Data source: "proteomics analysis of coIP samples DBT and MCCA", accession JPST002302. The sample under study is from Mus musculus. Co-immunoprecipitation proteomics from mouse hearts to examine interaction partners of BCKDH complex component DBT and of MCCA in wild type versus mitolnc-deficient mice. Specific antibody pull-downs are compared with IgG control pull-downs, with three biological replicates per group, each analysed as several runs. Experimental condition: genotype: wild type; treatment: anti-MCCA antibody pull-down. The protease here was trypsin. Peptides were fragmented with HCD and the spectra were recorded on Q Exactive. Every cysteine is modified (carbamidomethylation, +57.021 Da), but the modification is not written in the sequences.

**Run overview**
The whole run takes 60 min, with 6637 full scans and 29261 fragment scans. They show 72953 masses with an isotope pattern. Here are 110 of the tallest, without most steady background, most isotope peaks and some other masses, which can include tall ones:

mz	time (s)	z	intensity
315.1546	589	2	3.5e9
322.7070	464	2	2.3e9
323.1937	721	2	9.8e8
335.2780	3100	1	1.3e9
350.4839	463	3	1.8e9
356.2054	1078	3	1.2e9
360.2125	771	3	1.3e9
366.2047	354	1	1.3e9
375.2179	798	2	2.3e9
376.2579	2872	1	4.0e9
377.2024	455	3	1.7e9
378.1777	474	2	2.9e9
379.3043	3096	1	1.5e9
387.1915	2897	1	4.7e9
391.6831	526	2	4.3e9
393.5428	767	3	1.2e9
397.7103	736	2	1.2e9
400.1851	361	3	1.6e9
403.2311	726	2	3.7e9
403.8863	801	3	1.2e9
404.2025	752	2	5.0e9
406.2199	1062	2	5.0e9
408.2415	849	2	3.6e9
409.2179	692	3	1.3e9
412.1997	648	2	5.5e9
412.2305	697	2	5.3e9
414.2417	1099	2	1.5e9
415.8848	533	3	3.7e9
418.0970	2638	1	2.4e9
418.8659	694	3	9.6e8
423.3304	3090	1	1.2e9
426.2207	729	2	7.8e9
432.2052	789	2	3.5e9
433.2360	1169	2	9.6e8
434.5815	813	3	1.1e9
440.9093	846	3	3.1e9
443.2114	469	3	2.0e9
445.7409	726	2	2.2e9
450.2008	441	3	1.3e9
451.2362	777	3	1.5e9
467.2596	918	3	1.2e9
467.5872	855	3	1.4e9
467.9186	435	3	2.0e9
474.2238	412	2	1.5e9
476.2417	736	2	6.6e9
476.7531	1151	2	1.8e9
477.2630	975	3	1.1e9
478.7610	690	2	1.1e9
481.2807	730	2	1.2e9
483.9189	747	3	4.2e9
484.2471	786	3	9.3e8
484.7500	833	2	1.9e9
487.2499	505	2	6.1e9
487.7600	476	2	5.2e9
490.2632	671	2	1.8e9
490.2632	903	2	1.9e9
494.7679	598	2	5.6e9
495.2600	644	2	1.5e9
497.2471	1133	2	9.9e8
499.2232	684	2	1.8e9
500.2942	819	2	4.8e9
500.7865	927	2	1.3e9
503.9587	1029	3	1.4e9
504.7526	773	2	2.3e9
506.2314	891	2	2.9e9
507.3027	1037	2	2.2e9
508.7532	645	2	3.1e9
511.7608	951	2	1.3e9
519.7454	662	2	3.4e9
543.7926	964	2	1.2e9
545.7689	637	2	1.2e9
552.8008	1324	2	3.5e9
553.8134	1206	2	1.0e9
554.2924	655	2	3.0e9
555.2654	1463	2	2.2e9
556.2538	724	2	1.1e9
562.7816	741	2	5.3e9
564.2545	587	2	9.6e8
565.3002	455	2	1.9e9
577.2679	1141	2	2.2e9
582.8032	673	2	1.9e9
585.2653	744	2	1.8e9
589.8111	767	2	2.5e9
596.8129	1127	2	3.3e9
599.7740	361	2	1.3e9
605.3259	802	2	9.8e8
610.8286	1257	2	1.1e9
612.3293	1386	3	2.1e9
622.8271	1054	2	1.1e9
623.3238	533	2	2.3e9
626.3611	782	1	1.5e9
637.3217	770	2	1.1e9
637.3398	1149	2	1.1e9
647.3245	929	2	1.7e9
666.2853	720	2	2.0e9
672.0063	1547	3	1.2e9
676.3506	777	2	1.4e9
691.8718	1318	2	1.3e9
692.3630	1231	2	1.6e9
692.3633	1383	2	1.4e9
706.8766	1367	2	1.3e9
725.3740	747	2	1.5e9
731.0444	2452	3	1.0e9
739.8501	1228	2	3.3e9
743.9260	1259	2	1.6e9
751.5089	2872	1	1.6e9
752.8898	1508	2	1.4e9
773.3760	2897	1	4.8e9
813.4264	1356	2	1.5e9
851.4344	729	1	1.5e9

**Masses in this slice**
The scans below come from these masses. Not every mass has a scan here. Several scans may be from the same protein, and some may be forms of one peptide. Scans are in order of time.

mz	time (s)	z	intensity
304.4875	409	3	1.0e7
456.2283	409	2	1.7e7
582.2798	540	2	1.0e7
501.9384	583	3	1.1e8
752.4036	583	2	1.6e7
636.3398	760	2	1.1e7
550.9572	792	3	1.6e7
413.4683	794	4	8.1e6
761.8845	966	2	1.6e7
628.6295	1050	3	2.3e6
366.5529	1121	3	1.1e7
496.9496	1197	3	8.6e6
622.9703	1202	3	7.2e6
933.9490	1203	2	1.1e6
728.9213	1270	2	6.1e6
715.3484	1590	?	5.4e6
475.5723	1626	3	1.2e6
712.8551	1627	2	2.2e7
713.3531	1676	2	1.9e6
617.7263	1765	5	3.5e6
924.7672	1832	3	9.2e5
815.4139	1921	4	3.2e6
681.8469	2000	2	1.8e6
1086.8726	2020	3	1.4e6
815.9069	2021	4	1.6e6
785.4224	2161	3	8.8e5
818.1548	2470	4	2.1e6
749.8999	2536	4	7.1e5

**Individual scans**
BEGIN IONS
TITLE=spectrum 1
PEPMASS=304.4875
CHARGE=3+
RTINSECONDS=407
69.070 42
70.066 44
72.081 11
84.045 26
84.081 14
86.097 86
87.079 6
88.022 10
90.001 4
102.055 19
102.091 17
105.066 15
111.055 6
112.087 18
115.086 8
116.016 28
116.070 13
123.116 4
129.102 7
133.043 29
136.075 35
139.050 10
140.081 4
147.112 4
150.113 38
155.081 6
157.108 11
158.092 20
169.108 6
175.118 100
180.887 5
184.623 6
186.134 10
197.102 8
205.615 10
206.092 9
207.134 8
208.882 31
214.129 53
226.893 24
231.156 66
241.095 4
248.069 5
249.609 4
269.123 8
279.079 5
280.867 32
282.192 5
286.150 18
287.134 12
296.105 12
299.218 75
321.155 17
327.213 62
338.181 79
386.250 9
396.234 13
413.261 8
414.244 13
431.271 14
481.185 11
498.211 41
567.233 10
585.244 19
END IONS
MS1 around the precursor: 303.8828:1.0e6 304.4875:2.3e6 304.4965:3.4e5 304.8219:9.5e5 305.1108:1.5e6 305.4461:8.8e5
Sequence: RGISCYR, probability 0.99
Peak assignments: imm(L/I) at 86.097 | imm(R-NH3) at 112.087 | imm(C(cam)) at 133.043 | imm(Y) at 136.075 | y1-H2O at 157.108 | y1-NH3 at 158.092 | y1 at 175.118 | a2 at 186.134 | b2-NH3 at 197.102 | b2 at 214.129 | y3-NH3(2+) at 241.095 | internal SC at 248.069 | y3(2+) at 249.609 | a3 at 299.218 | y2-NH3 at 321.155 | b3 at 327.213 | y2 at 338.181 | a4 at 386.250 | b4-H2O at 396.234 | b4 at 414.244 | y3-NH3 at 481.185 | y3 at 498.211 | y4-H2O at 567.233 | y4 at 585.244

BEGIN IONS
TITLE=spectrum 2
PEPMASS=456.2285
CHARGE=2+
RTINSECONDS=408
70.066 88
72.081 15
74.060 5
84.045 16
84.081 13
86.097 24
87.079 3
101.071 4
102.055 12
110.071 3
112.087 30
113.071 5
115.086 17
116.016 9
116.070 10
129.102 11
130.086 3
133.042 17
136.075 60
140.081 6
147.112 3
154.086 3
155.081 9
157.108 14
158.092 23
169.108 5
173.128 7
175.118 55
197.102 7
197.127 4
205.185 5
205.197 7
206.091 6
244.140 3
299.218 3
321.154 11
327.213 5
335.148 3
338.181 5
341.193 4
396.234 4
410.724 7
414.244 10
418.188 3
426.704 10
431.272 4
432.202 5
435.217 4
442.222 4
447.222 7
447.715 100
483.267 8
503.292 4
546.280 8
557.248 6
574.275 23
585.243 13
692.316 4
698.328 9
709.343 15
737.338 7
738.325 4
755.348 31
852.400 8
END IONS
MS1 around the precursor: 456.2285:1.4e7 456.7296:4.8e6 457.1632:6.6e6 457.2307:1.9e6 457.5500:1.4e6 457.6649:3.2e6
Same neutral mass as scan 1, at another charge and at about the same time. Shared peaks include that scan's b3, b4, y1, y2 and y4.
Sequence: RGISCYR, probability 0.99
Peak assignments: imm(L/I) at 86.097 | imm(R-NH3) at 112.087 | imm(C(cam)) at 133.042 | imm(Y) at 136.075 | y1-H2O at 157.108 | y1-NH3 at 158.092 | y1 at 175.118 | b2-NH3 at 197.102 | a3 at 299.218 | y2-NH3 at 321.154 | b3 at 327.213 | y2 at 338.181 | b4-H2O at 396.234 | b4 at 414.244 | precursor-H2O(2+) at 447.222 | precursor-NH3(2+) at 447.715 | a5 at 546.280 | b5-NH3 at 557.248 | b5 at 574.275 | y4 at 585.243 | y5 at 698.328 | a6 at 709.343 | b6 at 737.338 | y6-NH3 at 738.325 | y6 at 755.348

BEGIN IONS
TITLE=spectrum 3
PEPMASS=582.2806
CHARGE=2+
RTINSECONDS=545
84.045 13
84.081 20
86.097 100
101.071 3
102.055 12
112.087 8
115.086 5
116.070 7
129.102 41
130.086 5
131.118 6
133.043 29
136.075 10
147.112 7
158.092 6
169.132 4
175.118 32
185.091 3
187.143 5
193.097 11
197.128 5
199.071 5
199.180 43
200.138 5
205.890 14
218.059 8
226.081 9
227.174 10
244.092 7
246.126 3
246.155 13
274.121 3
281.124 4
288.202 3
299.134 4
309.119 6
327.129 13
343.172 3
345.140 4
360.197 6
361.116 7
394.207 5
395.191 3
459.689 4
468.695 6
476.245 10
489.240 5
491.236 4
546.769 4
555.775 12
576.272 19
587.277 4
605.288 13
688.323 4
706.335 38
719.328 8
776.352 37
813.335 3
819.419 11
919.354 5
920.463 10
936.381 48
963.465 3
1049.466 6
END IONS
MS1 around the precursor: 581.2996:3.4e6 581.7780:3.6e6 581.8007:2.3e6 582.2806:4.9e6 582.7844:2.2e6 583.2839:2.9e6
Sequence: ENTLTETEAR, probability 0.99
Peak assignments: imm(E-H2O) at 84.045 | imm(L/I) at 86.097 | a1 at 102.055 | imm(R-NH3) at 112.087 | y1-NH3 at 158.092 | y1 at 175.118 | b2-H2O at 226.081 | b2 at 244.092 | y2 at 246.155 | b3-H2O at 327.129 | b3 at 345.140 | y4 at 476.245 | y5-H2O at 587.277 | y5 at 605.288 | y6 at 706.335 | y7 at 819.419 | y8 at 920.463

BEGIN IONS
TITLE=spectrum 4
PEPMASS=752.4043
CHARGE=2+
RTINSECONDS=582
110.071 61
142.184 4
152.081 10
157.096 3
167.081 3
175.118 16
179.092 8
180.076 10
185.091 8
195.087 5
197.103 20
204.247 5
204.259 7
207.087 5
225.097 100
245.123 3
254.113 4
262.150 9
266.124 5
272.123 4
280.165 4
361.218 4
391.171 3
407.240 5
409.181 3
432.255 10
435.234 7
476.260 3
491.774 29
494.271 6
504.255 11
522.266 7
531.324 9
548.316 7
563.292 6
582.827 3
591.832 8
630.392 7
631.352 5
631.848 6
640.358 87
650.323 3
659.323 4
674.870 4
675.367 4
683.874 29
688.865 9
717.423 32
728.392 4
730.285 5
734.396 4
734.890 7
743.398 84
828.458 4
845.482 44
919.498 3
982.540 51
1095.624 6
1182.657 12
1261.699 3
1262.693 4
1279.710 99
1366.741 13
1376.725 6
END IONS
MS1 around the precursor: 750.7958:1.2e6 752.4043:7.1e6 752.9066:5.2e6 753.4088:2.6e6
Sequence: HSPSIHQSVVAVSR, probability 0.99
Source protein: Glycogen debranching enzyme (Agl, F8VPN4)
Peak assignments: imm(H) at 110.071 | internal SP-CO at 157.096 | internal SP-H2O at 167.081 | y1 at 175.118 | internal SP at 185.091 | a2 at 197.103 | b2-H2O at 207.087 | b2 at 225.097 | y2-NH3 at 245.123 | internal SPS-H2O at 254.113 | y2 at 262.150 | internal HQ at 266.124 | internal SPS at 272.123 | y3 at 361.218 | b4-H2O at 391.171 | b4 at 409.181 | y4 at 432.255 | internal PSIH at 435.234 | y9(2+) at 491.774 | a5 at 494.271 | b5-H2O at 504.255 | b5 at 522.266 | y5 at 531.324 | y10(2+) at 548.316 | b11-H2O(2+) at 563.292 | y11-H2O(2+) at 582.827 | y11(2+) at 591.832 | y6 at 630.392 | y12-H2O(2+) at 631.352 | y12-NH3(2+) at 631.848 | y12(2+) at 640.358 | internal PSIHQS at 650.323 | b6 at 659.323 | y13-H2O(2+) at 674.870 | y13-NH3(2+) at 675.367 | y13(2+) at 683.874 | y7 at 717.423 | precursor-H2O(2+) at 743.398 | y8-NH3 at 828.458 | y8 at 845.482 | y9 at 982.540 | y10 at 1095.624 | y11 at 1182.657 | y12-H2O at 1261.699 | y12-NH3 at 1262.693 | y12 at 1279.710 | y13 at 1366.741

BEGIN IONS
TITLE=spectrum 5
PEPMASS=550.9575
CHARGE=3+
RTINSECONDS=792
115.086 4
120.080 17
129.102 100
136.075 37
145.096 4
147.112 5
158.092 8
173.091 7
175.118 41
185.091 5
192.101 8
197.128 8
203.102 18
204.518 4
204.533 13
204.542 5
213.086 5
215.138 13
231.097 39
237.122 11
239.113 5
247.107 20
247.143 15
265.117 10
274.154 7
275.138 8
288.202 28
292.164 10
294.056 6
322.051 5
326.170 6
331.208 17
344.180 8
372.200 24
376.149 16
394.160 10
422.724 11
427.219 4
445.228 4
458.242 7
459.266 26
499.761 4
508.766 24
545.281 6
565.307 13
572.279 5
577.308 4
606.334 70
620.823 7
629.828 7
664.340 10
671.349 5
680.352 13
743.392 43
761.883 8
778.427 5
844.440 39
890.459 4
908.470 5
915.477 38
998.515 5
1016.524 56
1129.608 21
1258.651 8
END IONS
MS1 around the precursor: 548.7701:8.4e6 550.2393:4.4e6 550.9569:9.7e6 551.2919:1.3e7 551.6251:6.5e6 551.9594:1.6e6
Sequence: KYTEITATHFQGVR, probability 0.99
Source protein: Glycogen debranching enzyme (Agl, F8VPN4)
Peak assignments: imm(F) at 120.080 | imm(Y) at 136.075 | internal TA-CO at 145.096 | y1-NH3 at 158.092 | internal TA at 173.091 | y1 at 175.118 | internal IT-H2O at 197.128 | internal TE-CO at 203.102 | internal TE-H2O at 213.086 | internal IT at 215.138 | internal TE at 231.097 | internal YT-CO at 237.122 | internal TH at 239.113 | internal YT-H2O at 247.107 | internal YT at 265.117 | b2-H2O at 274.154 | b2-NH3 at 275.138 | b2 at 292.164 | internal TEI-H2O at 326.170 | y3 at 331.208 | internal TEI at 344.180 | y6(2+) at 372.200 | internal YTE-H2O at 376.149 | internal YTE at 394.160 | y7(2+) at 422.724 | internal TEIT at 445.228 | y8(2+) at 458.242 | y4 at 459.266 | y9-H2O(2+) at 499.761 | y9(2+) at 508.766 | precursor-NH3(3+) at 545.281 | y10(2+) at 565.307 | y5 at 606.334 | y11-H2O(2+) at 620.823 | y11(2+) at 629.828 | y12-H2O(2+) at 671.349 | y12(2+) at 680.352 | y6 at 743.392 | y13(2+) at 761.883 | y7 at 844.440 | b8-H2O at 890.459 | b8 at 908.470 | y8 at 915.477 | y9-H2O at 998.515 | y9 at 1016.524 | y10 at 1129.608 | y11 at 1258.651

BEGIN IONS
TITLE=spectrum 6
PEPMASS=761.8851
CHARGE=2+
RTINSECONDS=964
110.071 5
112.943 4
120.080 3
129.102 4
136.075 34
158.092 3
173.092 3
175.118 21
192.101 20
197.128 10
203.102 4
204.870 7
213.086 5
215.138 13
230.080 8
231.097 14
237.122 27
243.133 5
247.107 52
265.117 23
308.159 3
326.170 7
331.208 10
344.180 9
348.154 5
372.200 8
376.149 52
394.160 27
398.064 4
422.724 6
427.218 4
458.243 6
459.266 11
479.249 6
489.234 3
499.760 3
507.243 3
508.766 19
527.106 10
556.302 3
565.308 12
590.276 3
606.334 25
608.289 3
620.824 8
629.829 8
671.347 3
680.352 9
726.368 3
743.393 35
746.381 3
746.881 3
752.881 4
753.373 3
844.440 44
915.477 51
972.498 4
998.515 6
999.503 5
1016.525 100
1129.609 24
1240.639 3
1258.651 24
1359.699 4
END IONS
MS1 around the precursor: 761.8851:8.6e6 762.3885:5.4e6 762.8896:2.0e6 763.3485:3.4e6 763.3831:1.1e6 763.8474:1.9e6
Compared with scan 5, the neutral mass is about 128.10 Da lighter. Shared peaks include that scan's y8(2+), y9, y9(2+), y10, y10(2+), y11, y11(2+) and y12(2+).
Sequence: YTEITATHFQGVR, probability 0.99
Source protein: Glycogen debranching enzyme (Agl, F8VPN4)
Peak assignments: imm(H) at 110.071 | imm(F) at 120.080 | imm(Y) at 136.075 | y1-NH3 at 158.092 | internal TA at 173.092 | y1 at 175.118 | internal IT-H2O at 197.128 | internal TE-CO at 203.102 | internal TE-H2O at 213.086 | internal IT at 215.138 | internal TE at 231.097 | a2 at 237.122 | internal EI at 243.133 | b2-H2O at 247.107 | b2 at 265.117 | internal TEI-H2O at 326.170 | y3 at 331.208 | internal TEI at 344.180 | y6(2+) at 372.200 | b3-H2O at 376.149 | b3 at 394.160 | y7(2+) at 422.724 | y8(2+) at 458.243 | y4 at 459.266 | a4 at 479.249 | b4-H2O at 489.234 | y9-H2O(2+) at 499.760 | b4 at 507.243 | y9(2+) at 508.766 | y10-H2O(2+) at 556.302 | y10(2+) at 565.308 | b5-H2O at 590.276 | y5 at 606.334 | b5 at 608.289 | y11-H2O(2+) at 620.824 | y11(2+) at 629.829 | y12-H2O(2+) at 671.347 | y12(2+) at 680.352 | y6-NH3 at 726.368 | y6 at 743.393 | precursor-H2O(2+) at 752.881 | precursor-NH3(2+) at 753.373 | y7 at 844.440 | y8 at 915.477 | y9-H2O at 998.515 | y9-NH3 at 999.503 | y9 at 1016.525 | y10 at 1129.609 | y11-H2O at 1240.639 | y11 at 1258.651 | y12 at 1359.699

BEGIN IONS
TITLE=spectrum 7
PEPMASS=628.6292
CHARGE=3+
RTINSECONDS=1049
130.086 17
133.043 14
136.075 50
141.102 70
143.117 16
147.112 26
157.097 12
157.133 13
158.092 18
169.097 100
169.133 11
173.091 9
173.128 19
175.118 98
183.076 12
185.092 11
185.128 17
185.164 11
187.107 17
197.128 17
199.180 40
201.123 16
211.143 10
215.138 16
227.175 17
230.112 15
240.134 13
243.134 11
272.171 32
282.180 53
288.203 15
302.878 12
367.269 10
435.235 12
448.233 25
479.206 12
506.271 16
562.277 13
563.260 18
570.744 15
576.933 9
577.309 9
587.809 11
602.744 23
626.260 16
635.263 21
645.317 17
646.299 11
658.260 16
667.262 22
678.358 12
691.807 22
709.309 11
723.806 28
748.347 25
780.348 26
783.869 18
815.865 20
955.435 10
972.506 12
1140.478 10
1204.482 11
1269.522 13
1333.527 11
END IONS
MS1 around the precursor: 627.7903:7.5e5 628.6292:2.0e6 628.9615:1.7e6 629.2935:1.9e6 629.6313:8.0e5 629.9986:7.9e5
Sequence: GVPALIEN(deam)DQHM(ox)NCIR, probability 0.55 or GVPALIENDQ(deam)HM(ox)NCIR, probability 0.35
Too few site-determining ions to place the modification firmly.
Source protein: Glycogen debranching enzyme (Agl, F8VPN4)
Peak assignments (best match): imm(C(cam)) at 133.043 | b2 at 157.097 | y1-NH3 at 158.092 | y1 at 175.118 | internal PAL at 282.180 | y2 at 288.203 | y3 at 448.233 | y7-NH3(2+) at 479.206 | y4 at 562.277 | y9-CH4SO(2+) at 570.744 | y9(2+) at 602.744 | y10-CH4SO(2+) at 635.263 | y10-H2O(2+) at 658.260 | y10(2+) at 667.262 | y11-CH4SO(2+) at 691.807 | y5 at 709.309 | y11(2+) at 723.806 | y12-CH4SO(2+) at 748.347 | y12(2+) at 780.348 | y13-CH4SO(2+) at 783.869 | y13(2+) at 815.865 | y9-CH4SO at 1140.478 | y9 at 1204.482 | y10-CH4SO at 1269.522 | y10 at 1333.527

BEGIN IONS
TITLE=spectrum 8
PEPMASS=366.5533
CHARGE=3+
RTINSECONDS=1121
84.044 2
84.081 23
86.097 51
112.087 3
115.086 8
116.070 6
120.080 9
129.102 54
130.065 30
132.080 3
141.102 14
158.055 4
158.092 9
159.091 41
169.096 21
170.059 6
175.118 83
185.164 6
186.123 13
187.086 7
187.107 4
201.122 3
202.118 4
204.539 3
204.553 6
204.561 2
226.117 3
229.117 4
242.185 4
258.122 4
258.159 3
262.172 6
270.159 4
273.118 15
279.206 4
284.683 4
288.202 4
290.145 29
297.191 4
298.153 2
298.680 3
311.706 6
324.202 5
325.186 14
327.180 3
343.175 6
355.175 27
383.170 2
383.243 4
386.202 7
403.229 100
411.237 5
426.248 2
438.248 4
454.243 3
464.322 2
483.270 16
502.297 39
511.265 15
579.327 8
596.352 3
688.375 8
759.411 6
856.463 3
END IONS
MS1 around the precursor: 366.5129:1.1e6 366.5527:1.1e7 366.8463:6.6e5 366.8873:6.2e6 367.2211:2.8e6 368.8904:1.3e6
Sequence: LKPAWVLDR, probability 0.98
Source protein: Glycogen debranching enzyme (Agl, F8VPN4)
Peak assignments: imm(K-NH3) at 84.081 | imm(L/I) at 86.097 | imm(R-NH3) at 112.087 | internal PA-CO at 141.102 | y1-NH3 at 158.092 | imm(W) at 159.091 | internal PA at 169.096 | y1 at 175.118 | internal LD-CO at 201.122 | y3(2+) at 202.118 | internal LD at 229.117 | b2 at 242.185 | internal AW at 258.122 | y2-NH3 at 273.118 | y2 at 290.145 | internal KPA at 297.191 | b5(2+) at 298.680 | internal PAW at 355.175 | y3-NH3 at 386.202 | y3 at 403.229 | internal PAWV at 454.243 | internal KPAW at 483.270 | y4 at 502.297 | b5-NH3 at 579.327 | b5 at 596.352 | y5 at 688.375 | y6 at 759.411 | y7 at 856.463

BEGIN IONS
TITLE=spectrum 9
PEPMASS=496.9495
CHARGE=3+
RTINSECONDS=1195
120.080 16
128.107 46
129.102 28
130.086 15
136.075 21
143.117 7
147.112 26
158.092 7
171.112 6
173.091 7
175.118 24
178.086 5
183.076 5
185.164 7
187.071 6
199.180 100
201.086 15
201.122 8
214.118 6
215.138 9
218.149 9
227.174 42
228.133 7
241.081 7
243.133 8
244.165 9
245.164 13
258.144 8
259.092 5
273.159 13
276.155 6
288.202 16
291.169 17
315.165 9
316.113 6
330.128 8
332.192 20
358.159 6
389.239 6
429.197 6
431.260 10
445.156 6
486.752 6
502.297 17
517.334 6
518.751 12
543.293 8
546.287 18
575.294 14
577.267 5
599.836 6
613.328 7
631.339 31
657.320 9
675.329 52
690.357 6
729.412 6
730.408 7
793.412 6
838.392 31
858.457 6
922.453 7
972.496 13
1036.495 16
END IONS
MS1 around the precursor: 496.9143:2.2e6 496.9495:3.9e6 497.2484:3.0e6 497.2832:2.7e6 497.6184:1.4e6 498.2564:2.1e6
Sequence: ILLLNEM(ox)EKLEK, probability 0.99
Source protein: Glycogen debranching enzyme (Agl, F8VPN4)
Peak assignments: y1-H2O at 129.102 | y1-NH3 at 130.086 | y1 at 147.112 | a2 at 199.180 | b2 at 227.174 | y2-H2O at 258.144 | y2 at 276.155 | y3 at 389.239 | y8-CH4SO(2+) at 486.752 | y4 at 517.334 | y8(2+) at 518.751 | y9-CH4SO(2+) at 543.293 | y9(2+) at 575.294 | y6-CH4SO at 729.412 | y6 at 793.412 | y7-CH4SO at 858.457 | y7 at 922.453 | b8 at 972.496 | y8 at 1036.495

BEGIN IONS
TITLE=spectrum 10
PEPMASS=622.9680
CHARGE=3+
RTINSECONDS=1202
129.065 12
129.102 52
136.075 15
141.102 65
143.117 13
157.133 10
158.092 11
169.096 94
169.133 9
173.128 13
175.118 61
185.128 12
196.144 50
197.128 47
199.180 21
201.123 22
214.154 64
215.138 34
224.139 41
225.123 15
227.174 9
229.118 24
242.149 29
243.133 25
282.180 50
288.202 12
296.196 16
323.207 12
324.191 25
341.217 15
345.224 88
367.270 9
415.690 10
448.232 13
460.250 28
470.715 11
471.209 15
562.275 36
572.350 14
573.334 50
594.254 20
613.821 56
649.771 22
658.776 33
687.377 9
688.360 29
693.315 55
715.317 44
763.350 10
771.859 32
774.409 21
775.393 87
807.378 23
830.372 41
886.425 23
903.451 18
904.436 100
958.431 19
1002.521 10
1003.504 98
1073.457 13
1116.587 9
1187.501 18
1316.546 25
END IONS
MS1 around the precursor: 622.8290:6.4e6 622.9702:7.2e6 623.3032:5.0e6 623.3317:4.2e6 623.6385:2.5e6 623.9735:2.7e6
Sequence: GVPALIENDQHMNCIR, probability 0.99
Source protein: Glycogen debranching enzyme (Agl, F8VPN4)
Peak assignments: a2 at 129.102 | y1-NH3 at 158.092 | y1 at 175.118 | internal PAL at 282.180 | y2 at 288.202 | y6(2+) at 415.690 | y3 at 448.232 | y7-NH3(2+) at 471.209 | y4 at 562.275 | y9(2+) at 594.254 | y10-H2O(2+) at 649.771 | y10(2+) at 658.776 | y5 at 693.315 | y11(2+) at 715.317 | y12-NH3(2+) at 763.350 | y12(2+) at 771.859 | y13(2+) at 807.378 | y6 at 830.372 | y7 at 958.431 | y8 at 1073.457 | y9 at 1187.501 | y10 at 1316.546

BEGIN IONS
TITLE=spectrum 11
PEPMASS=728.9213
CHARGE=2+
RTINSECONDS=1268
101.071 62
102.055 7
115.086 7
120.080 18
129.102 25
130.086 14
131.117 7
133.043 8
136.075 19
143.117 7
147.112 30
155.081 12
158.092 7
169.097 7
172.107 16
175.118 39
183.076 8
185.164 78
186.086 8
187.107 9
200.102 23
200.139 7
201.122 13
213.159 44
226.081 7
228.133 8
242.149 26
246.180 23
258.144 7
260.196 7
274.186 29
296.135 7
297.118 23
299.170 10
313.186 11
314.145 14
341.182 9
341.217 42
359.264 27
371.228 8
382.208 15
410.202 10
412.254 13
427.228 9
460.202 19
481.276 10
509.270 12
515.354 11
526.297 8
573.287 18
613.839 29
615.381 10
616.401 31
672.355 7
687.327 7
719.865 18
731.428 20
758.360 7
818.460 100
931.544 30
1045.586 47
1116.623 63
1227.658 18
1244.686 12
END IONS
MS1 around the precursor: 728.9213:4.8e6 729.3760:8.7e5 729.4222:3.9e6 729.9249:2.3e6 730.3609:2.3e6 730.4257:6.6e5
Sequence: no confident match

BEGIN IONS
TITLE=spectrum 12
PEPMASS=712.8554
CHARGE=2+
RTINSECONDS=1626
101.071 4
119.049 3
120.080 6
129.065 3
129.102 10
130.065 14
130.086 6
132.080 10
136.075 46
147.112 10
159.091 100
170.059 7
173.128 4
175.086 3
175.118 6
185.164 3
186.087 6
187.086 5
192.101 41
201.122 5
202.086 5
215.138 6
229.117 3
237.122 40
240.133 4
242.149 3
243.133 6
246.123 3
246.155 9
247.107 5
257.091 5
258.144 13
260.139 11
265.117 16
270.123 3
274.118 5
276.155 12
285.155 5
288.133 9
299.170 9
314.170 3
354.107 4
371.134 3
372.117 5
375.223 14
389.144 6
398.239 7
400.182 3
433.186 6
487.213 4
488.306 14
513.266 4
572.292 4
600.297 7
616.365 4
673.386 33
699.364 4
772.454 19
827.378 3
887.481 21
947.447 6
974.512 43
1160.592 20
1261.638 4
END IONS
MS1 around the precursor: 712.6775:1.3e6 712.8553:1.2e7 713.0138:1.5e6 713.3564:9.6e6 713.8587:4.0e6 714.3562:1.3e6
Sequence: YTWSDVGQLVEK, probability 0.99
Source protein: Glycogen debranching enzyme (Agl, F8VPN4)
Peak assignments: imm(Q) at 101.071 | y1-H2O at 129.102 | y1-NH3 at 130.086 | imm(Y) at 136.075 | y1 at 147.112 | imm(W) at 159.091 | internal GQ at 186.087 | internal VE-CO at 201.122 | internal VE at 229.117 | a2 at 237.122 | internal QL at 242.149 | internal WS-CO at 246.123 | b2-H2O at 247.107 | y2-H2O at 258.144 | internal TW-CO at 260.139 | b2 at 265.117 | internal TW-H2O at 270.123 | internal WS at 274.118 | y2 at 276.155 | internal VGQ at 285.155 | internal TW at 288.133 | internal GQL at 299.170 | internal WSD-H2O at 371.134 | y3 at 375.223 | internal WSD at 389.144 | internal VGQL at 398.239 | internal DVGQ at 400.182 | b3-H2O at 433.186 | y4 at 488.306 | y10-NH3(2+) at 572.292 | y5 at 616.365 | y6 at 673.386 | y7 at 772.454 | y8 at 887.481 | y9 at 974.512 | y10 at 1160.592 | y11 at 1261.638

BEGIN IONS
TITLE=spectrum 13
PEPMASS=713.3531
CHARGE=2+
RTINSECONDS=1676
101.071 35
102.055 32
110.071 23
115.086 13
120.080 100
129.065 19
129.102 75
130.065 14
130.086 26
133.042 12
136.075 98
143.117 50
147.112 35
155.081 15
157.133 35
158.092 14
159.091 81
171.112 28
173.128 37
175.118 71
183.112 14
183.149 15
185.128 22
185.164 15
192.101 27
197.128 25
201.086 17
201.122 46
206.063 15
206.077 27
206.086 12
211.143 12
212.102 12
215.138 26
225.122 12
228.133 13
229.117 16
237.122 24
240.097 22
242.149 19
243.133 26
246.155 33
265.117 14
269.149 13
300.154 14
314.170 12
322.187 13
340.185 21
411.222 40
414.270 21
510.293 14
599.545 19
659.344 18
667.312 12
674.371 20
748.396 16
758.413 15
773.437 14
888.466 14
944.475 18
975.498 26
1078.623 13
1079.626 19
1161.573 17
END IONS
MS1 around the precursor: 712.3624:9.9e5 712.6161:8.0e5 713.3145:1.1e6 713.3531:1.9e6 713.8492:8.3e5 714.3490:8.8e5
Against scan 12, this peptide measures about 1.00 Da heavier. The peaks in common include that scan's b2 and y1. Moved by the same mass: scan 12's y6 to 674.371, y7 to 773.437, y8 to 888.466, y9 to 975.498, y10 to 1161.573.
Sequence: YTWSDVGQ(deam)LVEK, probability 0.75
Source protein: Glycogen debranching enzyme (Agl, F8VPN4), if the peptide is right
Peak assignments: imm(E) at 102.055 | y1-H2O at 129.102 | y1-NH3 at 130.086 | imm(Y) at 136.075 | y1 at 147.112 | imm(W) at 159.091 | a2 at 237.122 | b2 at 265.117 | internal GQ(deam)L at 300.154 | y6 at 674.371 | y7 at 773.437 | y8 at 888.466 | y9 at 975.498 | y10 at 1161.573

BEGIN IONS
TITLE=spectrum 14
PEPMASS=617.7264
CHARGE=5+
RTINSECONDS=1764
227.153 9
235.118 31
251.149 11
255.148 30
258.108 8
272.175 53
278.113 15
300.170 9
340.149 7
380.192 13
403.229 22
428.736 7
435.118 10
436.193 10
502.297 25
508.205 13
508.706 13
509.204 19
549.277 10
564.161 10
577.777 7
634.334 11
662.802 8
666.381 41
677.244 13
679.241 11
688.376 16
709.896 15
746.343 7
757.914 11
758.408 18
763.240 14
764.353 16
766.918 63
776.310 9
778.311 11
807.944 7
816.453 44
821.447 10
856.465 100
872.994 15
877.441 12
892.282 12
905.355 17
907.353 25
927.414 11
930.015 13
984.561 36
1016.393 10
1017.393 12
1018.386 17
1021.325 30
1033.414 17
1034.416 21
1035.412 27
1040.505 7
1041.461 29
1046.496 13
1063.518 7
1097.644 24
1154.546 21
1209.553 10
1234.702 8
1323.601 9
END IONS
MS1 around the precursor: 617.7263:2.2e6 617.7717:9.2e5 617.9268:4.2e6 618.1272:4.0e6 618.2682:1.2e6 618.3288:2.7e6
Compared with scan 8, the neutral mass is about 1986.96 Da heavier. The peaks in common include that scan's y3, y4, y5 and y7.
Sequence: WILEHPESAYNLVNSPHLKPAWVLDR, probability 0.99
Source protein: Glycogen debranching enzyme (Agl, F8VPN4)
Peak assignments: internal HP at 235.118 | internal HL at 251.149 | a2 at 272.175 | internal YN at 278.113 | b2 at 300.170 | internal LEH at 380.192 | y3 at 403.229 | y7(2+) at 428.736 | internal NSPH at 436.193 | y4 at 502.297 | y11(2+) at 666.381 | y5 at 688.376 | y12(2+) at 709.896 | y13-H2O(2+) at 757.914 | y13(2+) at 766.918 | y14-NH3(2+) at 807.944 | y14(2+) at 816.453 | y7 at 856.465 | y15(2+) at 872.994 | y16(2+) at 930.015 | y8 at 984.561 | b9 at 1063.518 | y9 at 1097.644 | y10 at 1234.702 | b11-NH3 at 1323.601

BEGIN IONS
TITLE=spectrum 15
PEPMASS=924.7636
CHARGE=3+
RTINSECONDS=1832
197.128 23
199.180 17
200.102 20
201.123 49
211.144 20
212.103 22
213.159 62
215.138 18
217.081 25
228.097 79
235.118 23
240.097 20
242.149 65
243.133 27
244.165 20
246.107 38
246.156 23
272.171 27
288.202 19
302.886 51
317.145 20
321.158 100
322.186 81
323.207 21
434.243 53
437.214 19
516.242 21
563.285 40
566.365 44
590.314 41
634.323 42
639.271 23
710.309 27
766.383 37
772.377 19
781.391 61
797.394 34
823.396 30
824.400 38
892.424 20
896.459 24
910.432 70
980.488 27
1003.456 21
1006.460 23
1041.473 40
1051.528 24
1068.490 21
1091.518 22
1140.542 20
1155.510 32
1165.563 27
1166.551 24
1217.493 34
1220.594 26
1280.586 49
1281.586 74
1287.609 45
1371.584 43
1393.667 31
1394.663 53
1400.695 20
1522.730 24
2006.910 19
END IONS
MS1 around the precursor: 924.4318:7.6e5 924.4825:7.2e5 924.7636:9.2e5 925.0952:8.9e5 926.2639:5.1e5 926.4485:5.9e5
Sequence: DLEVDGHFVTMQIWDTAGQERFR with a sodium ion in place of a proton (+21.982 Da); the site is not settled, probability 0.40
Source protein: Ras-related protein Rab-9A (Rab9a, Q9R0M6), if the peptide is right
Peak assignments: a2 at 201.123 | y2 at 322.186 | y10 at 1287.609 | y11 at 1400.695

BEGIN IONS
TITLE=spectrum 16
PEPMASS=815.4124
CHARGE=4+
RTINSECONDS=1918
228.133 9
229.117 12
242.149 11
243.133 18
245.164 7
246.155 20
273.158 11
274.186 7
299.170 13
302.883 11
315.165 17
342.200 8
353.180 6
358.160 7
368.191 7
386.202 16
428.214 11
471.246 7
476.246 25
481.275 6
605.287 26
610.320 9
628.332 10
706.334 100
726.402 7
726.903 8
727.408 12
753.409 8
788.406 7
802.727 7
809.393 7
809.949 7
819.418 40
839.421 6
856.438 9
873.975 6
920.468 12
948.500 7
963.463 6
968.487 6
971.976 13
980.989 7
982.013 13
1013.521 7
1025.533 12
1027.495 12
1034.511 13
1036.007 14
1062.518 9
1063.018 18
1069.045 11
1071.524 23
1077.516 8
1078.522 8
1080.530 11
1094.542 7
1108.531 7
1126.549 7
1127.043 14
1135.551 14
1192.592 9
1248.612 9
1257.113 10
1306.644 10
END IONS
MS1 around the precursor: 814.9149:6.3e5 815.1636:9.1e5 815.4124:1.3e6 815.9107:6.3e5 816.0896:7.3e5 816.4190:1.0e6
Sequence: TVNALEIELQAQHSM(ox)RNSLESTLAETEAR picked at isotope +1, probability 0.80 or TVNALEIELQAQHSM(ox)RN(deam)SLESTLAETEAR, probability 0.05
Deamidation and a 13C precursor both add about 1 Da.
Peak assignments (best match): y2 at 246.155 | b3 at 315.165 | b4-H2O at 368.191 | b4 at 386.202 | y4 at 476.246 | b5-H2O at 481.275 | y5 at 605.287 | b6 at 628.332 | y12 at 1306.644

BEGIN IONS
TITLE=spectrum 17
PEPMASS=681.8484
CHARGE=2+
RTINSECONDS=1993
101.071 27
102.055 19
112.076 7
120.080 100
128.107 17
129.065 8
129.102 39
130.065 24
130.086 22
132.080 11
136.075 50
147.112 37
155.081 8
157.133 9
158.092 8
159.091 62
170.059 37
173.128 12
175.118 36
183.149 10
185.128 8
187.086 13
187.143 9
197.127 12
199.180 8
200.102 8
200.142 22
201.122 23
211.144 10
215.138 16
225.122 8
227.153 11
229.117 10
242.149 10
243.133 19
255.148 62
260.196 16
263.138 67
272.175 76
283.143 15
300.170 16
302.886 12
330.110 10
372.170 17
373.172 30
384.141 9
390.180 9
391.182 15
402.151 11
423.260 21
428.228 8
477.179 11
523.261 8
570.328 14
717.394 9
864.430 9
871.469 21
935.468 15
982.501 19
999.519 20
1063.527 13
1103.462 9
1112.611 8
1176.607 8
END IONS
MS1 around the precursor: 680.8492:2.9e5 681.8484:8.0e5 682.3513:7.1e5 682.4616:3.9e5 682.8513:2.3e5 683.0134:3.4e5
Sequence: WLQAM(ox)FFYLK, probability 0.99
Source protein: Glycogen debranching enzyme (Agl, F8VPN4)
Peak assignments: imm(Q) at 101.071 | imm(F) at 120.080 | y1-H2O at 129.102 | y1-NH3 at 130.086 | imm(Y) at 136.075 | y1 at 147.112 | imm(W) at 159.091 | y2 at 260.196 | a2 at 272.175 | b2 at 300.170 | y3 at 423.260 | b3 at 428.228 | y4 at 570.328 | y5 at 717.394 | y6 at 864.430 | y7-CH4SO at 871.469 | y7 at 935.468 | y8 at 1063.527 | y9-CH4SO at 1112.611 | y9 at 1176.607

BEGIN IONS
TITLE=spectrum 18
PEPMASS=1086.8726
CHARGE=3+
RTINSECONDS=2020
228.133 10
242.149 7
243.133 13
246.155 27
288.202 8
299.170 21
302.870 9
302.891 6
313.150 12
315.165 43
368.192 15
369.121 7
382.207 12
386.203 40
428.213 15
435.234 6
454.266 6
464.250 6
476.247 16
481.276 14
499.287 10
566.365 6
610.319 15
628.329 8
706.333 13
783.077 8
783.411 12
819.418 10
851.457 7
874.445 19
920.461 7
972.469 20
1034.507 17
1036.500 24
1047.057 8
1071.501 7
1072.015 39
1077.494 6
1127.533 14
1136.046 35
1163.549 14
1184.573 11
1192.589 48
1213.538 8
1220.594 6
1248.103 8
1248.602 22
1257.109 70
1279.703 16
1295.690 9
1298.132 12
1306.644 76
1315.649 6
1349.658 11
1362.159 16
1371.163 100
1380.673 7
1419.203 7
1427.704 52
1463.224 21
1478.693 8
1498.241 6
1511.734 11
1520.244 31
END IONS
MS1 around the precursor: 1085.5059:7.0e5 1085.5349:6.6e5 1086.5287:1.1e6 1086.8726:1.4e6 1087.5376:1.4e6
Sequence: TVNALEIELQAQHSM(ox)RNSLESTLAETEAR picked at isotope +1, probability 0.85
Peak assignments: internal LQ at 242.149 | internal LE at 243.133 | y2 at 246.155 | internal NAL at 299.170 | b3 at 315.165 | b4-H2O at 368.192 | b4 at 386.203 | internal NALE at 428.213 | y4 at 476.247 | b5-H2O at 481.276 | b5 at 499.287 | y11(2+) at 610.319 | b6 at 628.329 | b21(2+) at 1184.573 | y12 at 1306.644 | y23(2+) at 1315.649 | y24-H2O(2+) at 1371.163 | y25-H2O(2+) at 1427.704 | y26-H2O(2+) at 1463.224 | y27-H2O(2+) at 1520.244

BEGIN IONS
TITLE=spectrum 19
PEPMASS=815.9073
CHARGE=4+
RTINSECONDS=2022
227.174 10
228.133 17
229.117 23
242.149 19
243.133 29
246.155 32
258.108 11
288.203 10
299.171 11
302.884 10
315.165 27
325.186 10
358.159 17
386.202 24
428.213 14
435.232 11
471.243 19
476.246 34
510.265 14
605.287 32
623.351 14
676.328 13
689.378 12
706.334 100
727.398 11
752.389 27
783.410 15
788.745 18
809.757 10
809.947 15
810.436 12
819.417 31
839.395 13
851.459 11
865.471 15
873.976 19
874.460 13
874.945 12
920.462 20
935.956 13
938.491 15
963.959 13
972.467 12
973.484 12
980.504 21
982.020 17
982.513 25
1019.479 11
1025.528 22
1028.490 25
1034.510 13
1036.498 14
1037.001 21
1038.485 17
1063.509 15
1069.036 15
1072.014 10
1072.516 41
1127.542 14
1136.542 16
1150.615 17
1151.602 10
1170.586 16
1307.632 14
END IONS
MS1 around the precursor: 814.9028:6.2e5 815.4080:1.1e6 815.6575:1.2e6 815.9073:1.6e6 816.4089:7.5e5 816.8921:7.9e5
Sequence: TVNALEIELQAQHSM(ox)RNSLESTLAETEAR picked at isotope +3, probability 0.85
Peak assignments: y2 at 246.155 | b3 at 315.165 | b4 at 386.202 | y4 at 476.246 | y5 at 605.287 | y6 at 676.328 | b28(3+) at 1028.490 | y18(2+) at 1038.485

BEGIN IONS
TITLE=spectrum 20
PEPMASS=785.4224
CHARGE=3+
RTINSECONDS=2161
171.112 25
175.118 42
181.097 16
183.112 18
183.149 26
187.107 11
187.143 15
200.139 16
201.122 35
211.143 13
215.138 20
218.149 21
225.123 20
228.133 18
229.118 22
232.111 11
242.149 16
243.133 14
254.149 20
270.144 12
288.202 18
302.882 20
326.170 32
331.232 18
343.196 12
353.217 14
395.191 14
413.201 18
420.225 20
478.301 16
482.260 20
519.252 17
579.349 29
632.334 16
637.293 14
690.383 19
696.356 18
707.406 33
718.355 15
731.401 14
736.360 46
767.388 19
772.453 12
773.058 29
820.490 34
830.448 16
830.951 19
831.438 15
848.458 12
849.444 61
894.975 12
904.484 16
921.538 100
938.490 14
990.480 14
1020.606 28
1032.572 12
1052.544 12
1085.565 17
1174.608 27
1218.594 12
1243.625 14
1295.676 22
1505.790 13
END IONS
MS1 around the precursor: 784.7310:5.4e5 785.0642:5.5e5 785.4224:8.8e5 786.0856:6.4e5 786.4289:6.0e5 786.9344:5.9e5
Sequence: IGVDN(deam)HVLPLDCVTLQTFLAK, probability 0.95
Source protein: Glycogen debranching enzyme (Agl, F8VPN4)
Peak assignments: b2 at 171.112 | internal LP-CO at 183.149 | internal TL-CO at 187.143 | y2-H2O at 200.139 | y2-NH3 at 201.122 | internal LP at 211.143 | internal TL at 215.138 | y2 at 218.149 | internal LD at 229.118 | internal LQ at 242.149 | internal PLD at 326.170 | y3 at 331.232 | internal TLQ at 343.196 | y4 at 478.301 | y5 at 579.349 | b6 at 637.293 | y6-NH3 at 690.383 | y6 at 707.406 | b7-H2O at 718.355 | b7 at 736.360 | y7 at 820.490 | b8-H2O at 831.438 | b8 at 849.444 | y8 at 921.538 | y9 at 1020.606 | b11 at 1174.608 | y13 at 1505.790

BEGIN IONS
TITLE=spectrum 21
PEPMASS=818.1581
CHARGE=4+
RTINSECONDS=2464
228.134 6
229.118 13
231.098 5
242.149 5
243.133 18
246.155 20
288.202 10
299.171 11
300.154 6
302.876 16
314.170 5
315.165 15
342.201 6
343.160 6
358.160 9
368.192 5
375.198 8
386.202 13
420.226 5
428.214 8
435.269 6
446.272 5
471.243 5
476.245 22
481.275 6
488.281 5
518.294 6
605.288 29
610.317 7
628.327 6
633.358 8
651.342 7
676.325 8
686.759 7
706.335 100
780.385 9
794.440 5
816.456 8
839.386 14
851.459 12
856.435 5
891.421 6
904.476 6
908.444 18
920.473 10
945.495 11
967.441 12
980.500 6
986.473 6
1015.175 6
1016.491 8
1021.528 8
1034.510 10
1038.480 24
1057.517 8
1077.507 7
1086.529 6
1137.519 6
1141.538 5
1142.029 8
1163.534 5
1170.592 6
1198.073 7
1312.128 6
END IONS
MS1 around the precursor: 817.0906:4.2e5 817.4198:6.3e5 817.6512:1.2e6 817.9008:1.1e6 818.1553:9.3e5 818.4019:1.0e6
Sequence: unassigned

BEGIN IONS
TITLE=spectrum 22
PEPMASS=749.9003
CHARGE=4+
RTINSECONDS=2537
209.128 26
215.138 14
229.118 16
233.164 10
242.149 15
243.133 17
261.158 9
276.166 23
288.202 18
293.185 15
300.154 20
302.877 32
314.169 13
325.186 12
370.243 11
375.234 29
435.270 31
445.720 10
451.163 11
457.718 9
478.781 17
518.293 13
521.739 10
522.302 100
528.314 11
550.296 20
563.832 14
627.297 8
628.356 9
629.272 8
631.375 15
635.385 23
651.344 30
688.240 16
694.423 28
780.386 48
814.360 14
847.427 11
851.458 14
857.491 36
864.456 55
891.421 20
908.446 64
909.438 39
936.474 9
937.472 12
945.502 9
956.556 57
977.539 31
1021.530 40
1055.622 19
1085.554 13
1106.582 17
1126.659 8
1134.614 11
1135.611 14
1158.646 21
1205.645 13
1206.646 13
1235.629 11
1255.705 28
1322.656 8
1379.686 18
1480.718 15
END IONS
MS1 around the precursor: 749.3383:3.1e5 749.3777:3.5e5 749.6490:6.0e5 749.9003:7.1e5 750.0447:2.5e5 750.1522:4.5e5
Sequence: KLQPNLYVVAELFTGSEELDNIFVTR picked at isotope +1, probability 0.99
Source protein: Glycogen debranching enzyme (Agl, F8VPN4)
Peak assignments: internal EL-CO at 215.138 | internal LD at 229.118 | internal LF-CO at 233.164 | internal LQ at 242.149 | internal EL at 243.133 | internal LF at 261.158 | y2 at 276.166 | internal VAE at 300.154 | internal AEL at 314.169 | internal PNL at 325.186 | b3 at 370.243 | y3 at 375.234 | b8(2+) at 478.781 | y4 at 522.302 | b9(2+) at 528.314 | b10(2+) at 563.832 | b11(2+) at 628.356 | y5 at 635.385 | b6 at 694.423 | y7-NH3 at 847.427 | b7 at 857.491 | y7 at 864.456 | b17(2+) at 945.502 | b8 at 956.556 | y8 at 977.539 | b9 at 1055.622 | y9 at 1106.582 | b10 at 1126.659 | y10 at 1235.629 | b11 at 1255.705 | y11 at 1322.656 | y12 at 1379.686 | y13 at 1480.718

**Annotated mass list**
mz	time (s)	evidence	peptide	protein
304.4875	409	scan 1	RGISCYR	-
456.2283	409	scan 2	RGISCYR	-
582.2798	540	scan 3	ENTLTETEAR	-
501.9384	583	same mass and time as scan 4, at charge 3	HSPSIHQSVVAVSR	Agl
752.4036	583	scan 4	HSPSIHQSVVAVSR	Agl
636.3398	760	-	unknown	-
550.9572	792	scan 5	KYTEITATHFQGVR	Agl
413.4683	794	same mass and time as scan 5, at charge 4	KYTEITATHFQGVR	Agl
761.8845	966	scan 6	YTEITATHFQGVR	Agl
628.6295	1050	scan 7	GVPALIEN(deam)DQHM(ox)NCIR (site uncertain)	Agl
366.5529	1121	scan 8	LKPAWVLDR	Agl
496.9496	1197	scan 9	ILLLNEM(ox)EKLEK	Agl
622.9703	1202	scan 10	GVPALIENDQHMNCIR	Agl
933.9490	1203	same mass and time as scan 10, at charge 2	GVPALIENDQHMNCIR	Agl
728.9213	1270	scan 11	unknown	-
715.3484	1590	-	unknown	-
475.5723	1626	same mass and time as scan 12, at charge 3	YTWSDVGQLVEK	Agl
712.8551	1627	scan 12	YTWSDVGQLVEK	Agl
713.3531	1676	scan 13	YTWSDVGQ(deam)LVEK (uncertain)	Agl, if the peptide is right
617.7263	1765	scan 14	WILEHPESAYNLVNSPHLKPAWVLDR	Agl
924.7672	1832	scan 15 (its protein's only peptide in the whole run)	DLEVDGHFVTMQIWDTAGQERFR with a sodium ion in place of a proton (+21.982 Da) (unlocalised) (only a guess)	Rab9a, if the peptide is right (rests on one peptide)
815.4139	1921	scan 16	TVNALEIELQAQHSM(ox)RNSLESTLAETEAR picked at isotope +1 (uncertain)	-
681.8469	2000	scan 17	WLQAM(ox)FFYLK	Agl
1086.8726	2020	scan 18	TVNALEIELQAQHSM(ox)RNSLESTLAETEAR picked at isotope +1	-
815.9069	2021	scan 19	TVNALEIELQAQHSM(ox)RNSLESTLAETEAR picked at isotope +3	-
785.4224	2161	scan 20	IGVDN(deam)HVLPLDCVTLQTFLAK	Agl
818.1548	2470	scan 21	unknown	-
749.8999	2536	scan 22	KLQPNLYVVAELFTGSEELDNIFVTR picked at isotope +1	Agl

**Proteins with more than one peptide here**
- Scans 4, 5, 6, 7, 8, 9, 10, 12, 14, 17, 20 and 22: 11 peptides of Glycogen debranching enzyme (Agl, F8VPN4). These scans cover residues 9-20, 115-135, 192-203, 227-252, 270-285, 511-524, 545-570, 735-748 and 987-996 of its 1532 residues. Scan 13 may belong here too.